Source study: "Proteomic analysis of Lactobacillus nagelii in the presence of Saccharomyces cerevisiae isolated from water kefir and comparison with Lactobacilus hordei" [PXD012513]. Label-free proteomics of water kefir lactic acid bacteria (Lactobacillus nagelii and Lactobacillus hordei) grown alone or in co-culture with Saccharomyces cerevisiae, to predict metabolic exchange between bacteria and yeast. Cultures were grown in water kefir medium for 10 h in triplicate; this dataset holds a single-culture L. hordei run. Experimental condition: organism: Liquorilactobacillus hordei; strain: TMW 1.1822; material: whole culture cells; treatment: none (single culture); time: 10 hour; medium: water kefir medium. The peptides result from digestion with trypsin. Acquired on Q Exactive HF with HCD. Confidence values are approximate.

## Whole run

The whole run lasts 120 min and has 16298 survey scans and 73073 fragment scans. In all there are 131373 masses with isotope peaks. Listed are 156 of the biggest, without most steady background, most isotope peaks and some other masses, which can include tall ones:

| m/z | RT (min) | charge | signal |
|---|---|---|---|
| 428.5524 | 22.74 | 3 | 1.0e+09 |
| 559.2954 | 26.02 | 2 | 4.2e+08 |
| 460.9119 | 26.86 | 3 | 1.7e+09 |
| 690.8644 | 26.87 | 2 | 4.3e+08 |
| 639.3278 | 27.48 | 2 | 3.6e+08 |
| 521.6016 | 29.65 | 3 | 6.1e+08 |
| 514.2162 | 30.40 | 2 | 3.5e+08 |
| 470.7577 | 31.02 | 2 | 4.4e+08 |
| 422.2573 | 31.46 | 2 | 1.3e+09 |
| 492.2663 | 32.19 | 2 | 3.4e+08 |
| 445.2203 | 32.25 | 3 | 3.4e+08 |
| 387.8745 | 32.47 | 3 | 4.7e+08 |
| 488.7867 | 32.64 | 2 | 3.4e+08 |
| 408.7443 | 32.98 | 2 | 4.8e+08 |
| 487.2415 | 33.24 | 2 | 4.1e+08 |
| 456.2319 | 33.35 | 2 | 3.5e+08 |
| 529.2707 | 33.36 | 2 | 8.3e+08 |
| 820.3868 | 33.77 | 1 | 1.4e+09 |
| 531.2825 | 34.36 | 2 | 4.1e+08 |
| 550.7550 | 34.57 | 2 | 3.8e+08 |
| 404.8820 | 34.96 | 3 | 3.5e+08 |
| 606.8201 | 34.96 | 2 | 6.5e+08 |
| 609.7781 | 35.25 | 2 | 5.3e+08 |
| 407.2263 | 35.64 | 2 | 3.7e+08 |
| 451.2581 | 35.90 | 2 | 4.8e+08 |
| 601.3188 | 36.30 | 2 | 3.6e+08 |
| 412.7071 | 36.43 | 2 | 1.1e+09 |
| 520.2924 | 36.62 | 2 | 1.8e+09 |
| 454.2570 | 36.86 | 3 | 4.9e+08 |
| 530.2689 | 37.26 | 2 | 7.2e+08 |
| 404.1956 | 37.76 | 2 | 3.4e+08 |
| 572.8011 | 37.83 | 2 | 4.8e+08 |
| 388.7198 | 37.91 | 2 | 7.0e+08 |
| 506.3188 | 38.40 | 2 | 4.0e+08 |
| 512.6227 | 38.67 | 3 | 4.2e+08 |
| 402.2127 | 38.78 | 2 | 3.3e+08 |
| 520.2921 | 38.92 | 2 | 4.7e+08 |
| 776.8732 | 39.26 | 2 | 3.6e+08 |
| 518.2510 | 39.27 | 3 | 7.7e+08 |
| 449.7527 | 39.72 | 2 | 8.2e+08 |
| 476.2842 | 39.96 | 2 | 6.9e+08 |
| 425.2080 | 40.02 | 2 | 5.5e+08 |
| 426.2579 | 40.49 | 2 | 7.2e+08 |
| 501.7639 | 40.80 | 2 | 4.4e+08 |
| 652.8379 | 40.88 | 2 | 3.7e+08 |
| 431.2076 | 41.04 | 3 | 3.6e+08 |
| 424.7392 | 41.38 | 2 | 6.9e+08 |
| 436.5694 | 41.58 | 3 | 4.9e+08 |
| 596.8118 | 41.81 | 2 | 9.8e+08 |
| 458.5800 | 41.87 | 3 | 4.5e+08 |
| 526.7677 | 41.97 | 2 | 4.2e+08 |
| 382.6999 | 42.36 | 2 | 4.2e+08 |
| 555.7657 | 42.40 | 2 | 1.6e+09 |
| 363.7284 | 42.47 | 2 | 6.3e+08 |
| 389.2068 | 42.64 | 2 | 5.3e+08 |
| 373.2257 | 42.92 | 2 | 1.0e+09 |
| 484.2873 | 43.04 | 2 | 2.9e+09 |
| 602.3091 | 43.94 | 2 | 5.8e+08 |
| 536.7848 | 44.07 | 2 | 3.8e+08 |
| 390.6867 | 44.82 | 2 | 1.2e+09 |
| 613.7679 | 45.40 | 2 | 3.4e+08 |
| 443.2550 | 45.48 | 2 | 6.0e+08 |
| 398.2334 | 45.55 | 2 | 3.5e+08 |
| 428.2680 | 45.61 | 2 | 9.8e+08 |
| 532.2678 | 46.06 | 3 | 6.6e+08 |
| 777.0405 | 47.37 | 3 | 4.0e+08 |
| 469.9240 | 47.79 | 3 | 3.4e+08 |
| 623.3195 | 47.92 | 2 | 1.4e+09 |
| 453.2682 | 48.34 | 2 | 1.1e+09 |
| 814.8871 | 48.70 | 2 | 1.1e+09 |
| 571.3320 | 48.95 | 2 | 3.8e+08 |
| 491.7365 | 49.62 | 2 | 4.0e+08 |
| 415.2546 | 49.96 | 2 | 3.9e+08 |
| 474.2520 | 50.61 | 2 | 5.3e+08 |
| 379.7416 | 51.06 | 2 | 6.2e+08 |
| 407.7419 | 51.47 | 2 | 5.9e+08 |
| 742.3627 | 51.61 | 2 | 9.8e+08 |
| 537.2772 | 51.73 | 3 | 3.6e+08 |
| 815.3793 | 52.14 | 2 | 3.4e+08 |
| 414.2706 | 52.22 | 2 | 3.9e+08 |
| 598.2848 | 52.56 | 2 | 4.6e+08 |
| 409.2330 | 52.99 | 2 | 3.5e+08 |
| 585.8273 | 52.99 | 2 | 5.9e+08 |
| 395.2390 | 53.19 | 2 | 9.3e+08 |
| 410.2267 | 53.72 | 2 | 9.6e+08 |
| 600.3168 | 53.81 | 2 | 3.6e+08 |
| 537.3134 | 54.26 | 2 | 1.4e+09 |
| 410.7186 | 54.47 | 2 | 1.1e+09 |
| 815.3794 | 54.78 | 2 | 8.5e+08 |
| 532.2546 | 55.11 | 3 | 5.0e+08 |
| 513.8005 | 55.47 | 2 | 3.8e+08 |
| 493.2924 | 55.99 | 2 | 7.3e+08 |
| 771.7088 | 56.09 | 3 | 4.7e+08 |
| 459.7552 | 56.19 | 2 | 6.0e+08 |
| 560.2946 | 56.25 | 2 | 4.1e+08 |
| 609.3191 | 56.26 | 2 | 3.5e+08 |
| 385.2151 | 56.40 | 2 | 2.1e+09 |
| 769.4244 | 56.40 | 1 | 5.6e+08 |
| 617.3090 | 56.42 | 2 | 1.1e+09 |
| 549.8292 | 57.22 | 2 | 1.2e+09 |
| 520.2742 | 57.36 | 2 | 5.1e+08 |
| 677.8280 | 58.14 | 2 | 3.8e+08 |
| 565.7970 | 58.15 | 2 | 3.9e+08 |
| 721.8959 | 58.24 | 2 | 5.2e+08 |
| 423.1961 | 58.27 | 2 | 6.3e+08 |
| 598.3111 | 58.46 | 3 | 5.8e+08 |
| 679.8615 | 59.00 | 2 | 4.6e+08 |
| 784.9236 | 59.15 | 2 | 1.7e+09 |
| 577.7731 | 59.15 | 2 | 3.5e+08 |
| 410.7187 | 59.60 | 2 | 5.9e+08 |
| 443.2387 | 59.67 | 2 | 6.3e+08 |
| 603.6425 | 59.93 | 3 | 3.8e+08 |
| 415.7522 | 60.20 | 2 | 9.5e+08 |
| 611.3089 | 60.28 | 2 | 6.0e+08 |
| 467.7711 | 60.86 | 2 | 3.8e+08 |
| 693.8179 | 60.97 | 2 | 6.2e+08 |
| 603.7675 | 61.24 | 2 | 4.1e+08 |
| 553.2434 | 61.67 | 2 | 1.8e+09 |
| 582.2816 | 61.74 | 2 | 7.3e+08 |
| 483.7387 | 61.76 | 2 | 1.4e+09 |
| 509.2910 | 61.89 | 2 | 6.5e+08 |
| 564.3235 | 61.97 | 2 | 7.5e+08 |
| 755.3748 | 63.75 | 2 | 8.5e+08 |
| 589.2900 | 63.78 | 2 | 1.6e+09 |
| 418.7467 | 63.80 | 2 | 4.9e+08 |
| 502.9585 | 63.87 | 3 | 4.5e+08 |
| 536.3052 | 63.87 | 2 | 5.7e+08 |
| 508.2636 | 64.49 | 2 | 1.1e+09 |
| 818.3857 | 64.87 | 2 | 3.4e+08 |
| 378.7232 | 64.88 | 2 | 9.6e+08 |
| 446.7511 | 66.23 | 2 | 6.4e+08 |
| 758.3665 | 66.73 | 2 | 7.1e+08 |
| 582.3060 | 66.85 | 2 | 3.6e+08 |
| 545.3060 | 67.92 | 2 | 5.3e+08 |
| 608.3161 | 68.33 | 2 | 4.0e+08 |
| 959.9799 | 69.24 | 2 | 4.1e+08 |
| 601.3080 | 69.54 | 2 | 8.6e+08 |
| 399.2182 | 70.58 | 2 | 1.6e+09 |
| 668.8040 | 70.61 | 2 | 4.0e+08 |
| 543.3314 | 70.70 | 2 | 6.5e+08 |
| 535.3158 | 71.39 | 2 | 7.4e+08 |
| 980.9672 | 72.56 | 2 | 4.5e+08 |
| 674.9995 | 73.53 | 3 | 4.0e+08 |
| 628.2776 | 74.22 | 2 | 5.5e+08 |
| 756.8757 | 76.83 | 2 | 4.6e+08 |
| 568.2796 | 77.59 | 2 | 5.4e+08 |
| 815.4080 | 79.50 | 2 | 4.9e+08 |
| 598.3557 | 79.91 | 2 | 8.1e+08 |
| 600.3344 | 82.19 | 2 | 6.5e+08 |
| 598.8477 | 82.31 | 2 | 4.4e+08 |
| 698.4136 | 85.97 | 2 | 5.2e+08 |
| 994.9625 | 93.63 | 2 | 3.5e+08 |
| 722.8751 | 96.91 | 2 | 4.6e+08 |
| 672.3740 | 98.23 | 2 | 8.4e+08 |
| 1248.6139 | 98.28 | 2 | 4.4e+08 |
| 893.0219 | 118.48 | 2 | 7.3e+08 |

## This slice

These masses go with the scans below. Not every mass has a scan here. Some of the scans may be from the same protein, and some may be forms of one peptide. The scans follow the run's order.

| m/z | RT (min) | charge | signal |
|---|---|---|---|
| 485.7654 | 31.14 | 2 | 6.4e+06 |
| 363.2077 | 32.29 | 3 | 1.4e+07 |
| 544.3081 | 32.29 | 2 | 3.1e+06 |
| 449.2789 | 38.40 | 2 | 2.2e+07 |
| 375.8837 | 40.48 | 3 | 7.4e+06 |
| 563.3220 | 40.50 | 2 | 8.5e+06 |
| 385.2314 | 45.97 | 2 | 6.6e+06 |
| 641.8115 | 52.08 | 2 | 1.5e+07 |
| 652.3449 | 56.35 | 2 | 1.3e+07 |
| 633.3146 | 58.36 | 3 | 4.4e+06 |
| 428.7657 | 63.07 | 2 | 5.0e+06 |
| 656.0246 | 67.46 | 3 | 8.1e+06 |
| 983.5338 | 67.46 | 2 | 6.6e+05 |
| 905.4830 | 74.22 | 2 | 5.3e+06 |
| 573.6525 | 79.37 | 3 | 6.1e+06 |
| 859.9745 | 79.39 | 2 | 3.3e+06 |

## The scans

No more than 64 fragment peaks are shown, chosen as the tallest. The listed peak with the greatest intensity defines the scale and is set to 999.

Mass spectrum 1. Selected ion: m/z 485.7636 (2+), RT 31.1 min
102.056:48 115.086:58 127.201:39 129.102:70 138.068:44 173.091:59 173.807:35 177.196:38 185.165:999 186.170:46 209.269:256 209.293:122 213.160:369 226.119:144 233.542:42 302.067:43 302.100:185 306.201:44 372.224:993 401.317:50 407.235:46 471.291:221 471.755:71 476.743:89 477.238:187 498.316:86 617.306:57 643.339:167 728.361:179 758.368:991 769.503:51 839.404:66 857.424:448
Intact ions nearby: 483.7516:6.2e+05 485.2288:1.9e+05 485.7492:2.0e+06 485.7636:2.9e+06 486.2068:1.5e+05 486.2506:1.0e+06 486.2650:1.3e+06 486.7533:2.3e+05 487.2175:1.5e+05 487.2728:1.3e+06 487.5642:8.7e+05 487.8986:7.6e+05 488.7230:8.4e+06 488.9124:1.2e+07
Proposed peptide: IVDGDVPQK (very strong)
Peak labels: 129.102 y1-H2O, 185.165 a2, 186.170 a2 13C, 213.160 b2, 226.119 PQ internal, 372.224 y3, 471.291 y4, 643.339 y6, 758.368 y7

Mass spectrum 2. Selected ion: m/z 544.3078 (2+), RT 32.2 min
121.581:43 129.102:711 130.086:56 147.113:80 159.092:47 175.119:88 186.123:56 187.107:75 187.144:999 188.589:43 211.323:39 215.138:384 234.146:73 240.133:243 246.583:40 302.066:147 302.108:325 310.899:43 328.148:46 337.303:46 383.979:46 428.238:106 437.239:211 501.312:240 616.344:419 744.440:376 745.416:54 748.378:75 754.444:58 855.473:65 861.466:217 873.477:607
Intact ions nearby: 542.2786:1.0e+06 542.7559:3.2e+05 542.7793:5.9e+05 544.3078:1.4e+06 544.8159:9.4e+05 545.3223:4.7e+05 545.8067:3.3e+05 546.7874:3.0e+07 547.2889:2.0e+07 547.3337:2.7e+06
Proposed peptide: TIEKDAALAR (very strong)
Peak labels: 175.119 y1, 187.144 a2, 215.138 b2, 428.238 y8-H2O 2+, 437.239 y8 2+, 501.312 y5, 616.344 y6, 744.440 y7, 855.473 y8-H2O, 873.477 y8

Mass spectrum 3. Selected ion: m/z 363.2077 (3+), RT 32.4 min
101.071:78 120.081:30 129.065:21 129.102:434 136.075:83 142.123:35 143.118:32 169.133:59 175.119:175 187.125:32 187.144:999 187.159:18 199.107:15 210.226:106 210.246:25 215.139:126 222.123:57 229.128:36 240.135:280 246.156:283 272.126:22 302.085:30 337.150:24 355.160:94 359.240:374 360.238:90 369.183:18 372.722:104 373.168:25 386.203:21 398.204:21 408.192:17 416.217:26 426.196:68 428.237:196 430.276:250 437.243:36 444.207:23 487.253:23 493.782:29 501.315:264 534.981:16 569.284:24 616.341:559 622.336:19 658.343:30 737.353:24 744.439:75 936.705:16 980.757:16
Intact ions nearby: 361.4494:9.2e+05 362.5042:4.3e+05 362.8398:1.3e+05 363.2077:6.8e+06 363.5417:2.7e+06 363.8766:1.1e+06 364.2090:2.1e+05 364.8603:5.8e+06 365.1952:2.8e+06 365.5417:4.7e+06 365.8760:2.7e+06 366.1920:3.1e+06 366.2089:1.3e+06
The same neutral mass as scan 2, at another charge and at about the same time. The peaks in common include that scan's b2, y1, y5, y6, y7 and y8 2+.
Proposed peptide: TIEKDAALAR (very strong)
Peak labels: 175.119 y1, 187.144 a2, 215.139 b2, 229.128 y2-NH3, 246.156 y2, 359.240 y3, 372.722 y7 2+, 386.203 KDAA internal, 428.237 y8-H2O 2+, 430.276 y4, 437.243 y8 2+, 444.207 EKDA internal, 493.782 y9 2+, 501.315 y5, 616.341 y6, 658.343 b6, 744.439 y7

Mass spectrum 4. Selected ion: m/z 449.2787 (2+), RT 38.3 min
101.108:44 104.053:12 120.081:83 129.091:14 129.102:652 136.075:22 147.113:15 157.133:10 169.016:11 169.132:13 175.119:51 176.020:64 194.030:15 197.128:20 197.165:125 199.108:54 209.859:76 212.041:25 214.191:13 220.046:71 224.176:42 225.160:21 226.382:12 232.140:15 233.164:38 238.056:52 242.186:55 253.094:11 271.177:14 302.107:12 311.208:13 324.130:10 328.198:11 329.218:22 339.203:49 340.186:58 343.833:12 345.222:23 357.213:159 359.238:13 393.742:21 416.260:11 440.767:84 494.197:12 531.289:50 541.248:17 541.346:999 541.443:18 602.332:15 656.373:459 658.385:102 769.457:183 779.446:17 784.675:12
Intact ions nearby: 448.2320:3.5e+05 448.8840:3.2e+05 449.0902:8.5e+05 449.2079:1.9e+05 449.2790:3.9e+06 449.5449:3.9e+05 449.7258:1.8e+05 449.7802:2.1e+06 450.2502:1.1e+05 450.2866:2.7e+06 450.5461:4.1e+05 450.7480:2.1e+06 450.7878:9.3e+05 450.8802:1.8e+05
Proposed peptide: KIDPVIGR (very strong)
Peak labels: 101.108 a1, 169.132 PV-CO internal, 175.119 y1, 197.128 PV internal, 214.191 a2, 224.176 b2-H2O, 225.160 b2-NH3, 232.140 y2, 242.186 b2, 271.177 y5 2+, 328.198 y3-NH3, 329.218 a3, 339.203 b3-H2O, 340.186 b3-NH3, 345.222 y3, 357.213 b3, 440.767 parent-NH3 2+, 541.346 y5, 656.373 y6, 769.457 y7

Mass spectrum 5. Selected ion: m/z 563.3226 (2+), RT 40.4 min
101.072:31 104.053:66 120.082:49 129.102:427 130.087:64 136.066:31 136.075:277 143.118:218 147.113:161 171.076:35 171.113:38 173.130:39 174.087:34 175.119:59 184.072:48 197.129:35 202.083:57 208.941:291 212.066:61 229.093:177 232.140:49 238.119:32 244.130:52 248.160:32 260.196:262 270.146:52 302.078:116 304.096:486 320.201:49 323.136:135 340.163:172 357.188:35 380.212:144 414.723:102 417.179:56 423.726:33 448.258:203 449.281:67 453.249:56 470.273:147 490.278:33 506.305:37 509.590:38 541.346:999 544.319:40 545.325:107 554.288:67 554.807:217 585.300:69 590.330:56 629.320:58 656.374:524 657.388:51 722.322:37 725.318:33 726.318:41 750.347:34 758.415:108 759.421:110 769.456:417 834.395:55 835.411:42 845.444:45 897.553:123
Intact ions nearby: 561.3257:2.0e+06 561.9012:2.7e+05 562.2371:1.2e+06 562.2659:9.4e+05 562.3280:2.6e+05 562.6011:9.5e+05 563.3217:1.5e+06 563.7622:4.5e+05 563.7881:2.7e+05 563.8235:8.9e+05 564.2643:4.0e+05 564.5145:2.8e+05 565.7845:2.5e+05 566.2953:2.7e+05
Relative to scan 4, the neutral mass is about 228.09 Da heavier. Recurring here: that scan's y1, y2, y5, y6 and y7. Shifted by that mass: that scan's b2 to 470.273 (b4 here), b3 to 585.300 (b5 here).
Proposed peptide: NNKIDPVIGR (very strong)
Peak labels: 143.118 IG-CO internal, 171.113 IG internal, 175.119 y1, 197.129 PV internal, 212.066 b2-NH3, 229.093 b2, 232.140 y2, 340.163 b3-NH3, 357.188 b3, 449.281 y8 2+, 453.249 b4-NH3, 470.273 b4, 506.305 y9 2+, 541.346 y5, 554.807 parent-NH3 2+, 585.300 b5, 656.374 y6, 769.456 y7, 897.553 y8

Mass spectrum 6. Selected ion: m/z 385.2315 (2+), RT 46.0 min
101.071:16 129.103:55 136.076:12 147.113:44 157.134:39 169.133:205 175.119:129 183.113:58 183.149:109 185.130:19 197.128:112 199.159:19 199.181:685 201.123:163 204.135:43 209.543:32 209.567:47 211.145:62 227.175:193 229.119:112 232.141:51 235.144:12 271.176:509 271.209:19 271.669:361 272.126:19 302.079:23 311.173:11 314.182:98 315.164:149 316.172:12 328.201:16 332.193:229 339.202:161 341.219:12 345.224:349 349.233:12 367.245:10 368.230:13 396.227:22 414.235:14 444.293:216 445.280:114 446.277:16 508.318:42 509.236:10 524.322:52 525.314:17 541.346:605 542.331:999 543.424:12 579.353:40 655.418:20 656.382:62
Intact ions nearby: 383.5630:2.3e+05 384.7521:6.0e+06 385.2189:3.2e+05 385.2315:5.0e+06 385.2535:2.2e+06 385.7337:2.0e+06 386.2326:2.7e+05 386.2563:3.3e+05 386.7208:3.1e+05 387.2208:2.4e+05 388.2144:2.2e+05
Against scan 4, the neutral mass is about 128.09 Da lighter. Shared peaks include scan 4's y1, y2, y3, y5 and y5 2+. Moved by the same mass: that scan's b3 to 229.119 (b2 here).
Proposed peptide: IDPVIGR (strong) / LDPVIGR (very weak)
Peak labels for the first candidate: 175.119 y1, 201.123 a2, 229.119 b2, 232.141 y2, 271.176 y5 2+, 328.201 y3-NH3, 345.224 y3, 444.293 y4, 524.322 y5-NH3, 541.346 y5

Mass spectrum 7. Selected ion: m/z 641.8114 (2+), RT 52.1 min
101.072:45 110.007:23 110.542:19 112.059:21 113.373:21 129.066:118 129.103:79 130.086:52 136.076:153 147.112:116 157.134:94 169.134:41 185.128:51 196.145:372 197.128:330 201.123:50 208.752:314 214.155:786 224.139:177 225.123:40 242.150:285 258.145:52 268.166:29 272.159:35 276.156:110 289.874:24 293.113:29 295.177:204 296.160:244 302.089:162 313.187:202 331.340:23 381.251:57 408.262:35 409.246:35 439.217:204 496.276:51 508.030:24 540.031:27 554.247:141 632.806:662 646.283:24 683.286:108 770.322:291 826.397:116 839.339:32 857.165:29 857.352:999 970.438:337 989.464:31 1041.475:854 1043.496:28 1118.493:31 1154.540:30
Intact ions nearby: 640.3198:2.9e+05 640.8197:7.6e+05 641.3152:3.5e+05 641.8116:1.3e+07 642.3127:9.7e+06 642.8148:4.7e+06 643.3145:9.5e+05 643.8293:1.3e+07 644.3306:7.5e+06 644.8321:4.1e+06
Proposed peptide: QIALSSEDYEK (very strong)
Peak labels: 101.072 a1, 129.103 y1-H2O, 130.086 y1-NH3, 136.076 Imm-Y, 147.112 y1, 157.134 IA-CO internal, 185.128 IA internal, 201.123 LS internal, 214.155 a2, 224.139 b2-H2O, 225.123 b2-NH3, 242.150 b2, 258.145 y2-H2O, 272.159 ALS internal, 276.156 y2, 293.113 YE internal, 295.177 b3-H2O, 296.160 b3-NH3, 313.187 b3, 408.262 b4-H2O, 409.246 b4-NH3, 439.217 y3, 496.276 b5-NH3, 554.247 y4, 632.806 parent-H2O 2+, 683.286 y5, 770.322 y6, 826.397 b8-H2O, 839.339 y7-H2O, 857.352 y7, 970.438 y8, 989.464 b9-H2O, 1041.475 y9, 1118.493 b10-H2O

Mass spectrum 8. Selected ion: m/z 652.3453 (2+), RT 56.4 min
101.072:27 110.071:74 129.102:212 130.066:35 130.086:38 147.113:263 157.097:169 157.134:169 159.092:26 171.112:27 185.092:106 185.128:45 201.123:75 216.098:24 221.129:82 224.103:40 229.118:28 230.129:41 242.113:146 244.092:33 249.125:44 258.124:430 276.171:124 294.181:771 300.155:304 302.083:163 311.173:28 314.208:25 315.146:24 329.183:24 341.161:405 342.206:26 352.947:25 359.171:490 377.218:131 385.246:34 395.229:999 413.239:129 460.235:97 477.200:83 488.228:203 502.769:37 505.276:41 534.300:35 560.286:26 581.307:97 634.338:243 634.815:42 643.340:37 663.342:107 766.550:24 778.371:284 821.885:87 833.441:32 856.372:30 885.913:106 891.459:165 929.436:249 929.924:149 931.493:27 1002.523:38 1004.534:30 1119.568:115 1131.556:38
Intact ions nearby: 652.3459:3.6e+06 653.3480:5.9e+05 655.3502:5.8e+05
Proposed peptide: AIDLLDESGSRK (very strong)
Peak labels: 129.102 y1-H2O, 130.086 y1-NH3, 147.113 y1, 157.134 a2, 185.128 b2, 300.155 b3, 385.246 a4, 395.229 b4-H2O, 413.239 b4, 502.769 y9 2+, 534.300 y5, 560.286 y10 2+, 643.340 parent-H2O 2+, 663.342 y6, 778.371 y7, 891.459 y8, 1004.534 y9, 1119.568 y10

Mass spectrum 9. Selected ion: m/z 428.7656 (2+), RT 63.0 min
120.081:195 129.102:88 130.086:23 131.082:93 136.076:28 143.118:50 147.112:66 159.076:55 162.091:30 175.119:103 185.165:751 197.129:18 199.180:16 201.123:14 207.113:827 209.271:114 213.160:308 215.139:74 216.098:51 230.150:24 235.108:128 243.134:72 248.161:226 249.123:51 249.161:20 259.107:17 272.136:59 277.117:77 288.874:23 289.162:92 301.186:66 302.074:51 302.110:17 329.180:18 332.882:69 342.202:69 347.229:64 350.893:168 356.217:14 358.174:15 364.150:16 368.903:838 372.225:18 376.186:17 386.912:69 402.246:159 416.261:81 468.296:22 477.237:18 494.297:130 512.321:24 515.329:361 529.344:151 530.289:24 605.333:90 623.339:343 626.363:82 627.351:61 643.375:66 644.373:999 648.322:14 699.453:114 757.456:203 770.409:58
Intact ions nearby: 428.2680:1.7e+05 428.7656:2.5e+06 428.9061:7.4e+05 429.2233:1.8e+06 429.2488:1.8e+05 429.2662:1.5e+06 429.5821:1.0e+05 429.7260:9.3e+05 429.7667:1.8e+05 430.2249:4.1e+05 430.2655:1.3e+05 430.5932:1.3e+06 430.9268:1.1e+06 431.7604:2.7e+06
Proposed peptide: VIEILNR (very strong)
Peak labels: 175.119 y1, 185.165 a2, 213.160 b2, 272.136 y2-NH3, 289.162 y2, 342.202 b3, 356.217 IEI internal, 402.246 y3, 515.329 y4, 626.363 y5-H2O, 627.351 y5-NH3, 644.373 y5, 757.456 y6
Probable co-eluting peptide: SFEFVTK (2+, m/z 429.22): 147.112 y1, 235.108 b2, 248.161 y2, 347.229 y3, 364.150 b3, 494.297 y4, 623.339 y5, 770.409 y6

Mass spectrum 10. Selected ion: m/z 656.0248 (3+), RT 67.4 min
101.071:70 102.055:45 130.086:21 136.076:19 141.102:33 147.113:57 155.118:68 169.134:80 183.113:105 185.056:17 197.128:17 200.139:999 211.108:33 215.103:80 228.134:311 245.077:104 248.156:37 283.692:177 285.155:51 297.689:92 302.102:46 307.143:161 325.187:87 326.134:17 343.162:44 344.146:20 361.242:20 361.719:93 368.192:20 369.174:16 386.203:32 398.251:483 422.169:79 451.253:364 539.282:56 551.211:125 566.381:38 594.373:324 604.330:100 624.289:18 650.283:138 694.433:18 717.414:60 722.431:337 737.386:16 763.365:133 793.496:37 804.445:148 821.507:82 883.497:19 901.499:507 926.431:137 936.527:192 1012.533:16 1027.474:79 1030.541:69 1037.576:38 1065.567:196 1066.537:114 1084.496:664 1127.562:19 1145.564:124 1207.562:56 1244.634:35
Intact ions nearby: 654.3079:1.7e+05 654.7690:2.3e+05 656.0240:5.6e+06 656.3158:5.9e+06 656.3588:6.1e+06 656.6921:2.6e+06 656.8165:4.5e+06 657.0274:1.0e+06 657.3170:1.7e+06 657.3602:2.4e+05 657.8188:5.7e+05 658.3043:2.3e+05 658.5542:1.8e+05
Proposed peptide: RLQPVQVDEPSINETIK (very strong)
Peak labels: 101.071 Imm-Q, 102.055 Imm-E, 130.086 y1-NH3, 147.113 y1, 169.134 PV-CO internal, 197.128 PV internal, 215.103 VD internal, 245.077 DE internal, 248.156 b4 2+, 297.689 b5 2+, 325.187 QPV internal, 326.134 VDE-H2O internal, 343.162 QVD internal, 344.146 VDE internal, 361.242 y3, 361.719 b6 2+, 398.251 b3, 451.253 y8 2+, 539.282 PVQVD internal, 566.381 a5, 594.373 b5, 604.330 y5, 694.433 a6, 717.414 y6, 722.431 b6, 804.445 y7, 821.507 b7, 901.499 y8, 936.527 b8, 1012.533 y9-H2O, 1030.541 y9, 1037.576 a9, 1065.567 b9, 1127.562 y10-H2O, 1145.564 y10, 1244.634 y11
Probable co-eluting peptide: NIGTYLVEDC(cam)K (2+, m/z 656.32): 228.134 b2, 285.155 b3, 307.143 y2, 386.203 b4, 422.169 y3, 551.211 y4, 650.283 y5, 763.365 y6, 926.431 y7, 1027.474 y8, 1084.496 y9

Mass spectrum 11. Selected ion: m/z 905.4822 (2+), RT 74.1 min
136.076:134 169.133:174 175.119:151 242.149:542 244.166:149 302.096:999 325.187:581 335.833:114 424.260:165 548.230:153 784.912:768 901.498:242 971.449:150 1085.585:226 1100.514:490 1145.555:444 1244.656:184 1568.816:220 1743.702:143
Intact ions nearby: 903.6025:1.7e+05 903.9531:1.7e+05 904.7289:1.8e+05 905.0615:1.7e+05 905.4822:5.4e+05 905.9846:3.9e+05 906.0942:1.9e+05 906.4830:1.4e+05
Proposed peptide: LQPVQVDEPSINETIK (strong)
Peak labels: 242.149 b2, 325.187 QPV internal, 784.912 y14 2+, 901.498 y8, 1568.816 y14

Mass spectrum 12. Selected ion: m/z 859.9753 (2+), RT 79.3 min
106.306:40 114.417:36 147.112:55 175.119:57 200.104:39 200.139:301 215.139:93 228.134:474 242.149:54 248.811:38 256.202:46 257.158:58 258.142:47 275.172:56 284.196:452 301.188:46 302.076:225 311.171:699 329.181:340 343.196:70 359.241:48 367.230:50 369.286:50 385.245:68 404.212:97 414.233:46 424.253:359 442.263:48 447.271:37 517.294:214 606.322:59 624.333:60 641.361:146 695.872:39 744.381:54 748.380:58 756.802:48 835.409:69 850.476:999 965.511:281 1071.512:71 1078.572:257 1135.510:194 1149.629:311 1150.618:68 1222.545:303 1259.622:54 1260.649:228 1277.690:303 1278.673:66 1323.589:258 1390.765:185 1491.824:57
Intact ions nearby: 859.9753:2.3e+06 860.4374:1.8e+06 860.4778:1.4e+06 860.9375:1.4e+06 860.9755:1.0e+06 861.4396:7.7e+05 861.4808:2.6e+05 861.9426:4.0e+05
Proposed peptide: NLTIQAIDPHVIEQK (very strong)
Peak labels: 147.112 y1, 200.104 QA internal, 200.139 a2, 215.139 LT internal, 228.134 b2, 242.149 IQ internal, 258.142 y2-NH3, 275.172 y2, 301.188 a3, 311.171 b3-H2O, 329.181 b3, 343.196 TIQ internal, 404.212 y3, 414.233 TIQA internal, 424.253 b4-H2O, 442.263 b4, 447.271 PHVI internal, 517.294 y4, 624.333 b6-NH3, 641.361 b6, 850.476 y7, 965.511 y8, 1078.572 y9, 1149.629 y10, 1260.649 y11-NH3, 1277.690 y11, 1390.765 y12, 1491.824 y13

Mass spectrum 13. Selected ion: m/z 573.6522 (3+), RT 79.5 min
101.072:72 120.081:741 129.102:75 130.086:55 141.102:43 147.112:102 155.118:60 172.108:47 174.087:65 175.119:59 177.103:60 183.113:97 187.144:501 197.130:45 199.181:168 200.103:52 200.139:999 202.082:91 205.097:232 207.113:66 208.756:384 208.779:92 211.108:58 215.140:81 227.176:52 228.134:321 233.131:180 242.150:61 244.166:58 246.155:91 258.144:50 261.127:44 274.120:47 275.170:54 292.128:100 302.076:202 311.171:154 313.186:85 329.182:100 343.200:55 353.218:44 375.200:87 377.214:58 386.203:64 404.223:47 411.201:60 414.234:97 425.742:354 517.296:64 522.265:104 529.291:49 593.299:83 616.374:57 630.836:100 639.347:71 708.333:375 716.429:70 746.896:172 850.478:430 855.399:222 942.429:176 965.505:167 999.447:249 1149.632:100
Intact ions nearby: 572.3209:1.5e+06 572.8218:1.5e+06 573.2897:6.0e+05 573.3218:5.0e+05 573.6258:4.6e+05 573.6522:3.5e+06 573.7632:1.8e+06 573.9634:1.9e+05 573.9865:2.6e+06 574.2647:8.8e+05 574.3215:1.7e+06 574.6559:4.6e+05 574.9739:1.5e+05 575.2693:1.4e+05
Same neutral mass as scan 12, at another charge and at about the same time. Recurring here: that scan's b2, b3, y1, y2, y4, y7, y8 and y10.
Proposed peptide: NLTIQAIDPHVIEQK (very strong)
Peak labels: 101.072 Imm-Q, 129.102 y1-H2O, 130.086 y1-NH3, 147.112 y1, 200.139 a2, 211.108 b2-NH3, 228.134 b2, 258.144 y2-NH3, 275.170 y2, 311.171 b3-H2O, 313.186 IQA internal, 329.182 b3, 343.200 TIQ internal, 377.214 y6 2+, 386.203 y3-H2O, 414.234 TIQA internal, 425.742 y7 2+, 517.296 y4, 616.374 y5, 630.836 y11-NH3 2+, 639.347 y11 2+, 850.478 y7, 965.505 y8, 1149.632 y10
Probable co-eluting peptide: FGSFDAFEAR (2+, m/z 573.76): 175.119 y1, 205.097 b2, 246.155 y2, 292.128 b3, 375.200 y3, 522.265 y4, 708.333 y6, 855.399 y7, 942.429 y8, 999.447 y9

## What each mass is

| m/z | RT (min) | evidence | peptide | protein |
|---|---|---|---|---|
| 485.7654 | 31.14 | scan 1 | IVDGDVPQK | ATP-dependent Clp protease ATP-binding subunit (A0A3S6QQH0) |
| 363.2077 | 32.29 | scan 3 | TIEKDAALAR | ATP-dependent Clp protease ATP-binding subunit (A0A3S6QQH0) |
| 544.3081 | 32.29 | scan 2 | TIEKDAALAR | ATP-dependent Clp protease ATP-binding subunit (A0A3S6QQH0) |
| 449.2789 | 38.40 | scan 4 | KIDPVIGR | ATP-dependent Clp protease ATP-binding subunit (A0A3S6QQH0) (or a close relative) |
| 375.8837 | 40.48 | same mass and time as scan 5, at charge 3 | NNKIDPVIGR | ATP-dependent Clp protease ATP-binding subunit (A0A3S6QQH0) |
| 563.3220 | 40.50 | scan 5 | NNKIDPVIGR | ATP-dependent Clp protease ATP-binding subunit (A0A3S6QQH0) |
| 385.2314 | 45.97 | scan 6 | IDPVIGR | ATP-dependent Clp protease ATP-binding subunit (A0A3S6QQH0) (or a close relative) |
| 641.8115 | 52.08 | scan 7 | QIALSSEDYEK | ATP-dependent Clp protease ATP-binding subunit (A0A3S6QQH0) |
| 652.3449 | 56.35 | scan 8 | AIDLLDESGSRK | ATP-dependent Clp protease ATP-binding subunit (A0A3S6QQH0) |
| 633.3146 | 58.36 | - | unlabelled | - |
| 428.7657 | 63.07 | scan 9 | VIEILNR | ATP-dependent Clp protease ATP-binding subunit (A0A3S6QQH0) |
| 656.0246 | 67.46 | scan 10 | RLQPVQVDEPSINETIK | ATP-dependent Clp protease ATP-binding subunit (A0A3S6QQH0) |
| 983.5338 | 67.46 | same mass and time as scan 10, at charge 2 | RLQPVQVDEPSINETIK | ATP-dependent Clp protease ATP-binding subunit (A0A3S6QQH0) |
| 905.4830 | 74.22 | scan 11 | LQPVQVDEPSINETIK | ATP-dependent Clp protease ATP-binding subunit (A0A3S6QQH0) |
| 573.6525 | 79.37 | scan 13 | NLTIQAIDPHVIEQK | ATP-dependent Clp protease ATP-binding subunit (A0A3S6QQH0) |
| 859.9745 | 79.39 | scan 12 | NLTIQAIDPHVIEQK | ATP-dependent Clp protease ATP-binding subunit (A0A3S6QQH0) |

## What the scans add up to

- Scans 1, 2, 3, 4, 5, 6, 7, 8, 9, 10, 11, 12 and 13: 11 peptides of ATP-dependent Clp protease ATP-binding subunit (BSQ49_08760, A0A3S6QQH0, Liquorilactobacillus hordei). These scans cover residues 112-121, 128-134, 161-169, 258-284, 326-352 and 361-371 of its 735 residues. 2 of the peptides could also come from a close relative.